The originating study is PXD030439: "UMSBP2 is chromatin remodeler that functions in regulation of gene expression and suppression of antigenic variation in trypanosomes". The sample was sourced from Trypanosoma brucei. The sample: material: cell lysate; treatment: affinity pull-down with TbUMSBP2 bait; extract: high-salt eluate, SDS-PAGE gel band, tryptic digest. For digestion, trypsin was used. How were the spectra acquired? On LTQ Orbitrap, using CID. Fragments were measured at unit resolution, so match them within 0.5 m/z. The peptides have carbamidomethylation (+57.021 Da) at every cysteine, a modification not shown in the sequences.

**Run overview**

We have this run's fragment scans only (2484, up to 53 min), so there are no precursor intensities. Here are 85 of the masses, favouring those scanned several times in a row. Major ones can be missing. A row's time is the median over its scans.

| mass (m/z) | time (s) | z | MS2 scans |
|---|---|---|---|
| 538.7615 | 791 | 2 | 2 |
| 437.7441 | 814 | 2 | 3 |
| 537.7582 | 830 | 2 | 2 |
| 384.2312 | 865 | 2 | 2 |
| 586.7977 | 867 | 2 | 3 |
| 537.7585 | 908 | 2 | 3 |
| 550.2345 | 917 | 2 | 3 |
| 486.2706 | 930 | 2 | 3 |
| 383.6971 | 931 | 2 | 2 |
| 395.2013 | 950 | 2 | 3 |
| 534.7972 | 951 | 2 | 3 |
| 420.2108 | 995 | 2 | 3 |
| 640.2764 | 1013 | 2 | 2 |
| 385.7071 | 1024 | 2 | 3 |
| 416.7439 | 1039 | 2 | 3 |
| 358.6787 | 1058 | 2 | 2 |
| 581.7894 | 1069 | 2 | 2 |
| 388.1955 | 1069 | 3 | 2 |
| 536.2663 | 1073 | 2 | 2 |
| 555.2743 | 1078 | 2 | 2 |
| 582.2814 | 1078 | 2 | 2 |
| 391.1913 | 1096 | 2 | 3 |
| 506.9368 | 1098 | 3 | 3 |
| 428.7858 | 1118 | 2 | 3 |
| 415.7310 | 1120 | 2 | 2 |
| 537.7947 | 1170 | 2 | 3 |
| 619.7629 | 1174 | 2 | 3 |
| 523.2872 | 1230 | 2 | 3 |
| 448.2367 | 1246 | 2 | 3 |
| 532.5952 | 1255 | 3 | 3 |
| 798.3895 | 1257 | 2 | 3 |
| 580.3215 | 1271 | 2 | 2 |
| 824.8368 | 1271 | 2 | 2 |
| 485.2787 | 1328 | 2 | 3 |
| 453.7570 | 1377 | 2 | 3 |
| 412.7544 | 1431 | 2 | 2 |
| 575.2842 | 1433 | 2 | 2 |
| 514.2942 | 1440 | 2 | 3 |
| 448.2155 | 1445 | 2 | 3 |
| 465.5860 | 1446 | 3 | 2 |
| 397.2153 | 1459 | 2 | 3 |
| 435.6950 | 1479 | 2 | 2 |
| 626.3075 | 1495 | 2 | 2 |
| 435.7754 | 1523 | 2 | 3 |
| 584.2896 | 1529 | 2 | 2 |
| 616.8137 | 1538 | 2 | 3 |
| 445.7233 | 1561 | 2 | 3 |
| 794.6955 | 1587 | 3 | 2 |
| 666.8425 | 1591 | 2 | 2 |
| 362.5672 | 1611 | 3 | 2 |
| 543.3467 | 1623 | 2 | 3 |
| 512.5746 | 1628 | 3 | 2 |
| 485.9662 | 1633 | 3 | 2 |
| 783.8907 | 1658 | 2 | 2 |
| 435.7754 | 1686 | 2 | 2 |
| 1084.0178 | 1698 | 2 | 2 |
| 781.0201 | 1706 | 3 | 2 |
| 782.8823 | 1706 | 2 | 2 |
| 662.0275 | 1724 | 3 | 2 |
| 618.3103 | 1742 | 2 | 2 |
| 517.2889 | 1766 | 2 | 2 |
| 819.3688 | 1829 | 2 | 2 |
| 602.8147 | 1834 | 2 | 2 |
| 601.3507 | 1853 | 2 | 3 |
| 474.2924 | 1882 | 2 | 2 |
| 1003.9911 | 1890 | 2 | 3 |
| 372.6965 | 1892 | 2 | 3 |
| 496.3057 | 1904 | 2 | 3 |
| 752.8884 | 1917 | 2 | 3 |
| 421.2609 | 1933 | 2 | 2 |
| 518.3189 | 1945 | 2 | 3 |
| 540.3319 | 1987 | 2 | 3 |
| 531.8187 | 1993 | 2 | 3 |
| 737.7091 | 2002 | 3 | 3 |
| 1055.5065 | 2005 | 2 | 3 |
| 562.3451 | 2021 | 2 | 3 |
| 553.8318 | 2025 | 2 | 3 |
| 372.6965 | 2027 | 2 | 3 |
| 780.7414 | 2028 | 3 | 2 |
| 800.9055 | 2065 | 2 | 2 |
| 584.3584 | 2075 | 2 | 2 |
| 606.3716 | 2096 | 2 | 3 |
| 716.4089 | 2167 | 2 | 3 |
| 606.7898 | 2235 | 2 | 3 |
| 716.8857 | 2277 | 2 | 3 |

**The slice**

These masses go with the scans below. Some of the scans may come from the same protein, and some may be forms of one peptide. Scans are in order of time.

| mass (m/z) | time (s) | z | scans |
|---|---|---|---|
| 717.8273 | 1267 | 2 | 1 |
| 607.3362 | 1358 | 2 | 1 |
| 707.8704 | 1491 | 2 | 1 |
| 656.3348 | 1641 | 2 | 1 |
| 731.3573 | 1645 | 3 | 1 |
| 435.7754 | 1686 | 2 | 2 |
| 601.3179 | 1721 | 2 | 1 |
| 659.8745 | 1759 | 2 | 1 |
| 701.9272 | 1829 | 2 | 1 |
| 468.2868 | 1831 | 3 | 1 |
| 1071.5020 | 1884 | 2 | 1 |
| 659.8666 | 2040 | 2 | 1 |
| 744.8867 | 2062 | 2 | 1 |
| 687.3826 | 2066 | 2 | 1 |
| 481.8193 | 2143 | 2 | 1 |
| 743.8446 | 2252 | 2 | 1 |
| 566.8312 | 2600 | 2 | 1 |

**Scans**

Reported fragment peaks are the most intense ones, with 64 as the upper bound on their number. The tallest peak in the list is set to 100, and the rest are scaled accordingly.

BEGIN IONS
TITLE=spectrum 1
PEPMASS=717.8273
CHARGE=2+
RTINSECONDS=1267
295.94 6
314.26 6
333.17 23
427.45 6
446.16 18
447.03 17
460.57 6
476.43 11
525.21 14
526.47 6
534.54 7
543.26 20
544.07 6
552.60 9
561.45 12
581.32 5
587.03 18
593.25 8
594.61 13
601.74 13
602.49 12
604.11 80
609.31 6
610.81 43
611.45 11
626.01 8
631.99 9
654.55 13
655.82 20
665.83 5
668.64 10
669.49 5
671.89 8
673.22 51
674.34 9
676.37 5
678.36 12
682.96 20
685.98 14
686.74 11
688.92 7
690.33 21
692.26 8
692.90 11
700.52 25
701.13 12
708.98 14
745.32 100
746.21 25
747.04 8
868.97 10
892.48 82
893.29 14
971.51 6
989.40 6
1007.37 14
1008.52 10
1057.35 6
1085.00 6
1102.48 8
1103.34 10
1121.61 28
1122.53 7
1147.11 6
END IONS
Candidates: {"VDVNDM(+15.99)PSDLGEK": "99%"}
From: Plasma membrane ATPase (Tb10.389.1180, Q388Z3)
Peak annotations: 314.26 is b3, 333.17 is y3, 446.16 is y4, 525.21 is b5-18, 543.26 is b5, 544.07 is b5 13C, 561.45 is y5 or y10^2+, 610.81 is y11^2+, 668.64 is y12^2+, 673.22 is b6-17, 674.34 is b6-17 13C, 690.33 is b6, 708.98 is precursor-18^2+, 745.32 is y7, 746.21 is y7 13C, 892.48 is y8, 893.29 is y8 13C, 971.51 is b9-18, 1007.37 is y9, 1008.52 is y9 13C, 1102.48 is b10, 1121.61 is y10, 1122.53 is y10 13C

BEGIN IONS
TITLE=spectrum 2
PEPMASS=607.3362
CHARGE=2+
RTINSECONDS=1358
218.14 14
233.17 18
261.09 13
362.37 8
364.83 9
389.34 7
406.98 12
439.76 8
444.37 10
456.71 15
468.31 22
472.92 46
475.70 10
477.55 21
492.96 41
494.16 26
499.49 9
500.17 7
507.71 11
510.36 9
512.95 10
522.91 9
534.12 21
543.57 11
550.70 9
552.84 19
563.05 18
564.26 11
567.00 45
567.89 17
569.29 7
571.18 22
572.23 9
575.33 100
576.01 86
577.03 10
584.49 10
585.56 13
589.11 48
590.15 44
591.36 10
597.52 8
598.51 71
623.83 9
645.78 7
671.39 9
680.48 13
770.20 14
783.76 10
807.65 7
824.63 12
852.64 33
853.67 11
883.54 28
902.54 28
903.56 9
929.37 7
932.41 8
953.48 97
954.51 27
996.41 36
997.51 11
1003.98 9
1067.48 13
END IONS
Candidates: {"M(+15.99)ITGDHVLIAK": "99%"}
From: Plasma membrane ATPase (Tb10.389.1180, Q388Z3)
Peak annotations: 218.14 is y2, 233.17 is a2, 261.09 is b2, 389.34 is y7-18^2+, 444.37 is y4, 534.12 is b5, 598.51 is precursor-18^2+, 671.39 is b6, 680.48 is y6, 770.20 is b7, 852.64 is y8, 853.67 is y8 13C, 883.54 is b8, 953.48 is y9, 954.51 is y9 13C, 996.41 is b9, 997.51 is b9 13C, 1067.48 is b10

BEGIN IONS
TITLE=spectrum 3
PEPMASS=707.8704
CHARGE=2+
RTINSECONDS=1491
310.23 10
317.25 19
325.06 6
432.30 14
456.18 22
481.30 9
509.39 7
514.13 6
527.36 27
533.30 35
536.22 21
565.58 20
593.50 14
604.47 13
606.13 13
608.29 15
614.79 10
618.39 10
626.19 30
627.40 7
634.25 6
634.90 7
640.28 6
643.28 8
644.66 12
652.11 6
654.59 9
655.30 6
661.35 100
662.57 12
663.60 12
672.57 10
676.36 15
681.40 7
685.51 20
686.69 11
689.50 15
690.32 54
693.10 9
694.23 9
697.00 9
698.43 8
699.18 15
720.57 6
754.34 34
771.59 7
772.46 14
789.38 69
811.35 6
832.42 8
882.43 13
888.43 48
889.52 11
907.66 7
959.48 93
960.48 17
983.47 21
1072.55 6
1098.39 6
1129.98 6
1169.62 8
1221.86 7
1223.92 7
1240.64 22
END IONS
Candidates: {"ADVGIAVQGATDAAR": "99%"}
From: Plasma membrane ATPase (Tb10.389.1180, Q388Z3)
Peak annotations: 317.25 is y3, 325.06 is b4-18, 432.30 is y4, 456.18 is b5, 509.39 is b6-18, 527.36 is b6, 533.30 is y5, 565.58 is y12^2+, 604.47 is y6, 608.29 is b7-18, 614.79 is y13^2+, 626.19 is b7, 643.28 is y7-18, 661.35 is y7, 672.57 is y14^2+, 699.18 is precursor-18^2+, 754.34 is b8, 772.46 is y8-17, 789.38 is y8, 811.35 is b9, 882.43 is b10, 888.43 is y9, 889.52 is y9 13C, 959.48 is y10, 960.48 is y10 13C, 983.47 is b11, 1072.55 is y11, 1098.39 is b12, 1169.62 is b13, 1240.64 is b14

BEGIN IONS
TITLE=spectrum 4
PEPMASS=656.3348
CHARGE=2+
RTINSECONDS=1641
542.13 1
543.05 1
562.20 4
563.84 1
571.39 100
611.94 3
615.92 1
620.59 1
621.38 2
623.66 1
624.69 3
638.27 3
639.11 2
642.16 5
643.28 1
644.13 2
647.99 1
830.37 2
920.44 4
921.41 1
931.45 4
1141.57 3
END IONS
Candidates: {"AVPLTEEYYAR": "90%"}
From: Calpain-like cysteine peptidase, putative cysteine peptidase, Clan CA, family C2, putative (TB927.1.2100, Q4GZ11)
Peak annotations: 562.20 is y9-18^2+, 571.39 is y9^2+, 611.94 is y10-18^2+, 931.45 is y7, 1141.57 is y9

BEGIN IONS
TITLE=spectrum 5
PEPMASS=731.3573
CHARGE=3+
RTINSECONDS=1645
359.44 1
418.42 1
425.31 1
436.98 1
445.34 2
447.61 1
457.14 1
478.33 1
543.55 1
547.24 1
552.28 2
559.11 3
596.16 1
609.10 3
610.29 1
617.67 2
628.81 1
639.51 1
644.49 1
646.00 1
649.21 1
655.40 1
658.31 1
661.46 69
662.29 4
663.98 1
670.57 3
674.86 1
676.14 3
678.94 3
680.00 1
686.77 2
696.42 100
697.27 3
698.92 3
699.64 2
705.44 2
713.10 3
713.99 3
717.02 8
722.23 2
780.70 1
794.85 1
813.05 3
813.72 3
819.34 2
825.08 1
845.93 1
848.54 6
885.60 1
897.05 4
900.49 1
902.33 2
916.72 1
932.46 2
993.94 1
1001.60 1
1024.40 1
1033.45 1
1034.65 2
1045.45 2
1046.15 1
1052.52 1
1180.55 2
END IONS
Candidates: unidentified

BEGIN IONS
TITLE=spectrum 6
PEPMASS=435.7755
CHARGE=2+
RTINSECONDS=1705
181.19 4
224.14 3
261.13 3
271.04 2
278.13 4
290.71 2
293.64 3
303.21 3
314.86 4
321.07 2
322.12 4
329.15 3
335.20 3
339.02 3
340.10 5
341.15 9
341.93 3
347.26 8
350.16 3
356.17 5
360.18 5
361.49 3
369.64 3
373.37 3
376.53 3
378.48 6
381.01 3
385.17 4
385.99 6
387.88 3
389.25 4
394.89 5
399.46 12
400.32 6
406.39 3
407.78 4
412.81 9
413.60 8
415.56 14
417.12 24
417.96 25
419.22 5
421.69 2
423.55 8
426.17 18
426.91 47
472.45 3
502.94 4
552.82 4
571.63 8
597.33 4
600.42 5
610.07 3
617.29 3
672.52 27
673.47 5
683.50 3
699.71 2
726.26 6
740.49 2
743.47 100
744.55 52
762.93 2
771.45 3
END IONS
Candidates: unidentified

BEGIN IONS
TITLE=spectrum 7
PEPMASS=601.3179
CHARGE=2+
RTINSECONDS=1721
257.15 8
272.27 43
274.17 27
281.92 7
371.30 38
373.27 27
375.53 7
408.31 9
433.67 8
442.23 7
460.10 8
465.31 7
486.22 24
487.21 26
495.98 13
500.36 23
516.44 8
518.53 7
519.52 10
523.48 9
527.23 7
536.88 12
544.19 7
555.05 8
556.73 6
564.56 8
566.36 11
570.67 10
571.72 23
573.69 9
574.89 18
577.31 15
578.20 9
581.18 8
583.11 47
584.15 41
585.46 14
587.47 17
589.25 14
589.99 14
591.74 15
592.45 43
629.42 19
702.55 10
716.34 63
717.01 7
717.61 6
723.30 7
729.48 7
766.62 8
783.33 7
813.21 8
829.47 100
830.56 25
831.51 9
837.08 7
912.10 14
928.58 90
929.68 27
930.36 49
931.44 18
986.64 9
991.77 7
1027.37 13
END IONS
Candidates: {"LCVLSEEVPR": "99%"}
From: Retrotransposon hot spot (RHS) protein, putative (3B10.190, Q584M7)
Peak annotations: 272.27 is y2, 274.17 is b2, 371.30 is y3, 373.27 is b3, 486.22 is b4, 500.36 is y4, 592.45 is precursor-18^2+, 629.42 is y5, 702.55 is b6, 716.34 is y6, 829.47 is y7, 830.56 is y7 13C, 928.58 is y8, 929.68 is y8 13C

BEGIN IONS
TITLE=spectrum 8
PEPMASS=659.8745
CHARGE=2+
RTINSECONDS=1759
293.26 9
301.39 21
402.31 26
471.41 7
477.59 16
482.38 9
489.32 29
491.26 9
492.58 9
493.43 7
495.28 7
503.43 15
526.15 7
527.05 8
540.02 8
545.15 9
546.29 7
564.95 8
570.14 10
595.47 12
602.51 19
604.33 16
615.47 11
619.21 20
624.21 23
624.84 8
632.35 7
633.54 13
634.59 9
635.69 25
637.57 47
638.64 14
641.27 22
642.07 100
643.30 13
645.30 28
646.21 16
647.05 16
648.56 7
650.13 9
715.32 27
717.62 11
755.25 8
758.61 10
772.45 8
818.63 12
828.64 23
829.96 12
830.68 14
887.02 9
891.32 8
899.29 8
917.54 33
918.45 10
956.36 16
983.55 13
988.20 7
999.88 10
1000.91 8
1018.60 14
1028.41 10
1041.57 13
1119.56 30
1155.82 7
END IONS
Candidates: {"AQYQIILSTPGK": "99%"}
From: Calpain-like cysteine peptidase, putative cysteine peptidase, Clan CA, family C2, putative (TB927.1.2100, Q4GZ11)
Peak annotations: 301.39 is y3, 402.31 is y4, 471.41 is y5-18, 489.32 is y5, 491.26 is b4, 602.51 is y6, 604.33 is b5, 715.32 is y7, 717.62 is b6, 828.64 is y8, 830.68 is b7, 917.54 is b8, 918.45 is b8 13C, 1018.60 is b9, 1119.56 is y10, 1155.82 is b11-17

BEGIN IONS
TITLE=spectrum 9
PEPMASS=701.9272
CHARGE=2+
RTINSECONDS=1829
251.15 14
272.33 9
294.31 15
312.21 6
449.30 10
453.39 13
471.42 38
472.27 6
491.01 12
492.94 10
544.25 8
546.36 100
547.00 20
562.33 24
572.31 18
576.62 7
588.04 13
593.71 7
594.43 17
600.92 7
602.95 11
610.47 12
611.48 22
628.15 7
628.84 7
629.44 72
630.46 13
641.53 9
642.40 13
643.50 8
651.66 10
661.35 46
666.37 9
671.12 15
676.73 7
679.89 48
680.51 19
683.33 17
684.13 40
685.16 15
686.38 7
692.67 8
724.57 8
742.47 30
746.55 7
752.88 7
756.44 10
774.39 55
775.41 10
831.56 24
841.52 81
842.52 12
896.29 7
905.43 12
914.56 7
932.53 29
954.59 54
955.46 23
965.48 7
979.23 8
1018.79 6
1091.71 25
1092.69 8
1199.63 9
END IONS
Candidates: {"TPIHIVIGTPGIGK": "99%"}
From: Retrotransposon hot spot (RHS) protein, putative (3B10.190, Q584M7)
Peak annotations: 294.31 is b3-18, 312.21 is b3, 449.30 is b4, 471.42 is y5, 472.27 is y5 13C, 544.25 is b5-18, 546.36 is y11^2+, 562.33 is b5, 572.31 is y6, 602.95 is y12^2+, 628.84 is b13^2+, 629.44 is y7, 630.46 is y7 13C, 651.66 is y13^2+, 661.35 is b6, 724.57 is y8-18, 742.47 is y8, 746.55 is a7, 756.44 is b7-18, 774.39 is b7, 775.41 is b7 13C, 831.56 is b8, 841.52 is y9, 842.52 is y9 13C, 914.56 is b9-18, 932.53 is b9, 954.59 is y10, 955.46 is y10 13C, 1091.71 is y11, 1092.69 is y11 13C, 1199.63 is b12

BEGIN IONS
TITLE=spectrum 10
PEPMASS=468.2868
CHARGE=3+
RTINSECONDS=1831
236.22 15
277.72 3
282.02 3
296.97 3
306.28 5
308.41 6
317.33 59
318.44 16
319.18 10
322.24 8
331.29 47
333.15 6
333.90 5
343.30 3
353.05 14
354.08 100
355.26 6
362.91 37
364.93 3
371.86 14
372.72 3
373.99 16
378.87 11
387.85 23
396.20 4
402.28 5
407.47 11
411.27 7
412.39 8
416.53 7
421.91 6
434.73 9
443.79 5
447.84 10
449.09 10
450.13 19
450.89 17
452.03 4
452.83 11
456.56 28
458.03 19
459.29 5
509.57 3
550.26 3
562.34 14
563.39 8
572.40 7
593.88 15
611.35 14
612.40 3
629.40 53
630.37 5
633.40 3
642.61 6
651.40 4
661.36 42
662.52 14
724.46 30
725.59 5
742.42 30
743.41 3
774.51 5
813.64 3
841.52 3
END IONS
Same neutral mass as scan 9, at another charge and at about the same time. The peaks in common include scan 9's b5, b6, b7, y6, y7, y8, y9 and y13^2+.
Candidates: {"TPIHIVIGTPGIGK": "99%"}
From: Retrotransposon hot spot (RHS) protein, putative (3B10.190, Q584M7)
Peak annotations: 236.22 is y5^2+, 317.33 is y3, 331.29 is b6^2+, 371.86 is y8^2+, 378.87 is b7-18^2+, 387.85 is b7^2+, 407.47 is b8-18^2+, 434.73 is y13^3+, 562.34 is b5, 572.40 is y6, 593.88 is y12-18^2+, 611.35 is y7-18, 612.40 is y7-18 13C, 629.40 is y7, 630.37 is y7 13C, 651.40 is y13^2+, 661.36 is b6, 662.52 is b6 13C, 742.42 is y8, 743.41 is y8 13C, 774.51 is b7, 841.52 is y9

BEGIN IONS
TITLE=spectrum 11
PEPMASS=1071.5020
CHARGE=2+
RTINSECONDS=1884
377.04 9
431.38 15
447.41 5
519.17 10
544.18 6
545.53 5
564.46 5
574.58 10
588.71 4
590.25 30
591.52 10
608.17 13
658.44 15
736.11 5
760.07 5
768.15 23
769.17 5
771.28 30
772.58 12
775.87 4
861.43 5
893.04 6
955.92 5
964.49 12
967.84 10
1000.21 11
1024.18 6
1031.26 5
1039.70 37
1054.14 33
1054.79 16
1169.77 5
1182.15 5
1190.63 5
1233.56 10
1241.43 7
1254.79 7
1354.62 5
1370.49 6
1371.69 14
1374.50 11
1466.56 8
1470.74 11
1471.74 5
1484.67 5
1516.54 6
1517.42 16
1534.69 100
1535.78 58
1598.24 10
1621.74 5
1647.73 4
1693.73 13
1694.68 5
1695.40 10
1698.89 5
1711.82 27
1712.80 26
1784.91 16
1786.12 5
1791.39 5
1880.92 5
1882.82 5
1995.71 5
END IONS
Candidates: no peptide assigned

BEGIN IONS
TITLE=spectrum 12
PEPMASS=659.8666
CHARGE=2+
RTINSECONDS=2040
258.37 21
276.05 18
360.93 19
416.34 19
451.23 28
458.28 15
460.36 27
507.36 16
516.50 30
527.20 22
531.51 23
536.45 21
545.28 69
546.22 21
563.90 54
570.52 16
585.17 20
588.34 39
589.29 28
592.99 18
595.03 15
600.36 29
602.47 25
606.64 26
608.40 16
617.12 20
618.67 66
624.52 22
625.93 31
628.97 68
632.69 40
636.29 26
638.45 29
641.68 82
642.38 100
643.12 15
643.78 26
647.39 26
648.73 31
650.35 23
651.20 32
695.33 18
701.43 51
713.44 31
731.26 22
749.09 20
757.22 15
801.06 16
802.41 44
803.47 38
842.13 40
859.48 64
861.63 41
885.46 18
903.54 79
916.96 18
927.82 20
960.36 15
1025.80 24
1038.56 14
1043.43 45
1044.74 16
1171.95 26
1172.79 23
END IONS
Candidates: {"SSLQTTLQALEK": "99%"}
From: NOT1 (Tb10.70.6450, Q38C90)
Peak annotations: 276.05 is y2, 416.34 is b4, 460.36 is y4, 516.50 is y9^2+, 588.34 is y5, 600.36 is b6-18, 651.20 is precursor-18^2+, 701.43 is y6, 713.44 is b7-18, 731.26 is b7, 802.41 is y7, 859.48 is b8, 903.54 is y8, 1043.43 is b10

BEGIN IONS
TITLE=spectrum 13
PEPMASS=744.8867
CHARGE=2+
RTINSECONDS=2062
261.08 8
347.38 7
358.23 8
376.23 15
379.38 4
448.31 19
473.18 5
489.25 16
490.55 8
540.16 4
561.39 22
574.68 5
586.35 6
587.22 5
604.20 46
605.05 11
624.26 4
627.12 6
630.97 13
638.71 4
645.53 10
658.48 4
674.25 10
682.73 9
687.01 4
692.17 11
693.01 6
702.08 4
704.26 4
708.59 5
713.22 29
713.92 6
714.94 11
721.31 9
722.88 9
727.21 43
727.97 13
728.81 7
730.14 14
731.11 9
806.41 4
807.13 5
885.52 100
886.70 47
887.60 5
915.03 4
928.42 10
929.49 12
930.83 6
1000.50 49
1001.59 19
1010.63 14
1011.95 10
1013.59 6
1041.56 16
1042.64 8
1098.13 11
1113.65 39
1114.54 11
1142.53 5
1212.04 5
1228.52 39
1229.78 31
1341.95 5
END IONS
Candidates: {"M(+15.99)LDLDPNILTAEK": "99%"}
From: Plasma membrane ATPase (Tb10.389.1180, Q388Z3)
Peak annotations: 261.08 is b2, 347.38 is y3, 358.23 is b3-18, 376.23 is b3, 448.31 is y4, 489.25 is b4, 561.39 is y5, 586.35 is b5-18, 604.20 is b5, 605.05 is b5 13C, 885.52 is y8, 886.70 is y8 13C, 928.42 is b8, 1000.50 is y9, 1001.59 is y9 13C, 1013.59 is a9, 1041.56 is b9, 1042.64 is b9 13C, 1113.65 is y10, 1114.54 is y10 13C, 1142.53 is b10, 1228.52 is y11

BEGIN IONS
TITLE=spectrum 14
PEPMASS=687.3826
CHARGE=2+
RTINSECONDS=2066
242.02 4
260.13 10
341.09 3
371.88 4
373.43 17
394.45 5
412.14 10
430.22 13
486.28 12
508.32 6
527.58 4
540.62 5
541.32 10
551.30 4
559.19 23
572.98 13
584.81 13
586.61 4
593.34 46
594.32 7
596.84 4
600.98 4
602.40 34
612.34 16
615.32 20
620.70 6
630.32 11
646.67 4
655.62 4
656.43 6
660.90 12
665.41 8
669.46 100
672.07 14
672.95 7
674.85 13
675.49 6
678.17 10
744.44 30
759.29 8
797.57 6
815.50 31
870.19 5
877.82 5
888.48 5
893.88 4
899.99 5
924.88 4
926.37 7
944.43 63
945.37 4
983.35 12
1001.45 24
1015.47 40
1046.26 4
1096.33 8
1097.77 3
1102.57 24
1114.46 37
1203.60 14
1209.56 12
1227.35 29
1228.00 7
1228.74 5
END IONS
Candidates: {"GLTSAEAEELLLK": "99%"}
From: Plasma membrane ATPase (Tb10.389.1180, Q388Z3)
Peak annotations: 260.13 is y2, 341.09 is b4-18, 412.14 is b5-18, 430.22 is b5, 486.28 is y4, 508.32 is y9^2+, 559.19 is b6, 593.34 is y11-18^2+, 602.40 is y11^2+, 615.32 is y5, 630.32 is b7, 678.17 is precursor-18^2+, 744.44 is y6, 759.29 is b8, 815.50 is y7, 926.37 is y8-18, 944.43 is y8, 945.37 is y8 13C, 983.35 is b10-18, 1001.45 is b10, 1015.47 is y9, 1102.57 is y10, 1114.46 is b11, 1203.60 is y11, 1209.56 is b12-18

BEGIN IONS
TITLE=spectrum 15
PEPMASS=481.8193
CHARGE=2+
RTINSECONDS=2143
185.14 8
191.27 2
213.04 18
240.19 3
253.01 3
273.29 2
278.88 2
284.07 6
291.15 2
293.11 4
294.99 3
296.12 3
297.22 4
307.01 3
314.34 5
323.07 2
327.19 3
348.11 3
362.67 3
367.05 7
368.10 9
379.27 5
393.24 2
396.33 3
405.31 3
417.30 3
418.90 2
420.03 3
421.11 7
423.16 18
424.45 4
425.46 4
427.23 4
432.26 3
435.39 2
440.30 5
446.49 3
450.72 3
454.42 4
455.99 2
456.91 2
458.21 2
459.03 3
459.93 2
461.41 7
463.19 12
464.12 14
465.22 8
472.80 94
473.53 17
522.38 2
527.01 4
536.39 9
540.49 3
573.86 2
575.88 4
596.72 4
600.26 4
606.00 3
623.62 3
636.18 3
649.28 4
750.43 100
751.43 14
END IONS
Candidates: {"IVTLLYLK": "98%"}
From: Plasma membrane ATPase (Tb10.389.1180, Q388Z3)
Peak annotations: 185.14 is a2, 213.04 is b2, 423.16 is y3, 427.23 is b4, 472.80 is precursor-18^2+, 522.38 is b5-18, 536.39 is y4, 649.28 is y5, 750.43 is y6, 751.43 is y6 13C

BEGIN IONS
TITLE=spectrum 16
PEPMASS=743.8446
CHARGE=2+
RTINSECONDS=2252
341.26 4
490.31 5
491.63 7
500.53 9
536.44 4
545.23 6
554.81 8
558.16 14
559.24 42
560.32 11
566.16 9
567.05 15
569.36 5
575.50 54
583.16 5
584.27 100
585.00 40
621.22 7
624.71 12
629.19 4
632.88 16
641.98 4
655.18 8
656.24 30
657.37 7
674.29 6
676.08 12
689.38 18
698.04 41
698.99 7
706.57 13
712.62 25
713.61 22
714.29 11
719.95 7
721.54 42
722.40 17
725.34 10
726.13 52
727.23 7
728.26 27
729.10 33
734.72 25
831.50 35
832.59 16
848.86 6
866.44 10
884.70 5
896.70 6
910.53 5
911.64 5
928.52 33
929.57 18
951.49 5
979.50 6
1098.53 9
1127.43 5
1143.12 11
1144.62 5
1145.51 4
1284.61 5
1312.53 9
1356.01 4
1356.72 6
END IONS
Candidates: no reliable match

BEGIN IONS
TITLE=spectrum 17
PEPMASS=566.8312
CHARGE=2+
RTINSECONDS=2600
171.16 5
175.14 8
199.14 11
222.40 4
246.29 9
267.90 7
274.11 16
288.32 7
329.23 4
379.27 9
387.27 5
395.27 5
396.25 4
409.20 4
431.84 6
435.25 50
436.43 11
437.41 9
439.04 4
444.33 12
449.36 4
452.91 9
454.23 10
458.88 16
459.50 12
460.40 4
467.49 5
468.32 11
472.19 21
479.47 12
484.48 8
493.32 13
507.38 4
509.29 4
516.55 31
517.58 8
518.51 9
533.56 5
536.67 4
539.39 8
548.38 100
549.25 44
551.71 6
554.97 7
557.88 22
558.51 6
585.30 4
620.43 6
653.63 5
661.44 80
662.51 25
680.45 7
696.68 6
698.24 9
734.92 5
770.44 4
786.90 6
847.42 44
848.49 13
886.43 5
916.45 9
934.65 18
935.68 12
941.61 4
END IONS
Candidates: {"TPSWLIFLR": "99%"}
From: Plasma membrane ATPase (Tb10.389.1180, Q388Z3)
Peak annotations: 171.16 is a2, 175.14 is y1, 199.14 is b2, 288.32 is y2, 435.25 is y3, 436.43 is y3 13C, 454.23 is b4-18, 458.88 is y7-18^2+, 472.19 is b4, 516.55 is y8^2+, 548.38 is y4, 549.25 is y4 13C, 557.88 is precursor-18^2+, 585.30 is b5, 661.44 is y5, 662.51 is y5 13C, 680.45 is b6-18, 698.24 is b6, 847.42 is y6, 848.49 is y6 13C, 916.45 is y7-18, 934.65 is y7, 935.68 is y7 13C

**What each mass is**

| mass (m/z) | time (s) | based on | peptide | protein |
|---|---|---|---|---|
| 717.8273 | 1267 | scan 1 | VDVNDM(+15.99)PSDLGEK | Plasma membrane ATPase (Q388Z3) |
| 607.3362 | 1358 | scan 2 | M(+15.99)ITGDHVLIAK | Plasma membrane ATPase (Q388Z3) |
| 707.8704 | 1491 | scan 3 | ADVGIAVQGATDAAR | Plasma membrane ATPase (Q388Z3) |
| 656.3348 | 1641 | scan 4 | AVPLTEEYYAR | Calpain-like cysteine peptidase, putative cysteine peptidase, Clan CA, family C2, putative (Q4GZ11) |
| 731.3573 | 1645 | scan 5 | not assigned | - |
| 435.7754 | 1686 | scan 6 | not assigned | - |
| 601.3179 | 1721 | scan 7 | LCVLSEEVPR | 3B10.190 |
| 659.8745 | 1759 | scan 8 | AQYQIILSTPGK | Calpain-like cysteine peptidase, putative cysteine peptidase, Clan CA, family C2, putative (Q4GZ11) |
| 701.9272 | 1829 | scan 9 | TPIHIVIGTPGIGK | 3B10.190 |
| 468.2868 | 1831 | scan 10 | TPIHIVIGTPGIGK | 3B10.190 |
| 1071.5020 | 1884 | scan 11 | not assigned | - |
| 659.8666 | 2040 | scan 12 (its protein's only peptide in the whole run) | SSLQTTLQALEK | NOT1 (Q38C90) (rests on one peptide) |
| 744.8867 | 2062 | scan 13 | M(+15.99)LDLDPNILTAEK | Plasma membrane ATPase (Q388Z3) |
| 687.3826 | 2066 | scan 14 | GLTSAEAEELLLK | Plasma membrane ATPase (Q388Z3) |
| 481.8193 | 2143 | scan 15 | IVTLLYLK | Plasma membrane ATPase (Q388Z3) |
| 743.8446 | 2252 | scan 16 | not assigned | - |
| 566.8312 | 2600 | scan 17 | TPSWLIFLR | Plasma membrane ATPase (Q388Z3) |

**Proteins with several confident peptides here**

- Scans 1, 2, 3, 13, 14, 15 and 17: 7 peptides of Plasma membrane ATPase (Tb10.389.1180, Q388Z3). These scans cover residues 54-66, 77-85, 516-526, 531-543, 547-559, 608-622 and 780-787 of its 912 residues.
- Scans 4 and 8: 2 peptides of Calpain-like cysteine peptidase, putative cysteine peptidase, Clan CA, family C2, putative (TB927.1.2100, Q4GZ11). These scans cover residues 591-601 and 841-852 of its 1146 residues.
- Scans 7, 9 and 10: 2 peptides of Retrotransposon hot spot (RHS) protein, putative (3B10.190, Q584M7). These scans cover residues 315-328 and 462-471 of its 860 residues.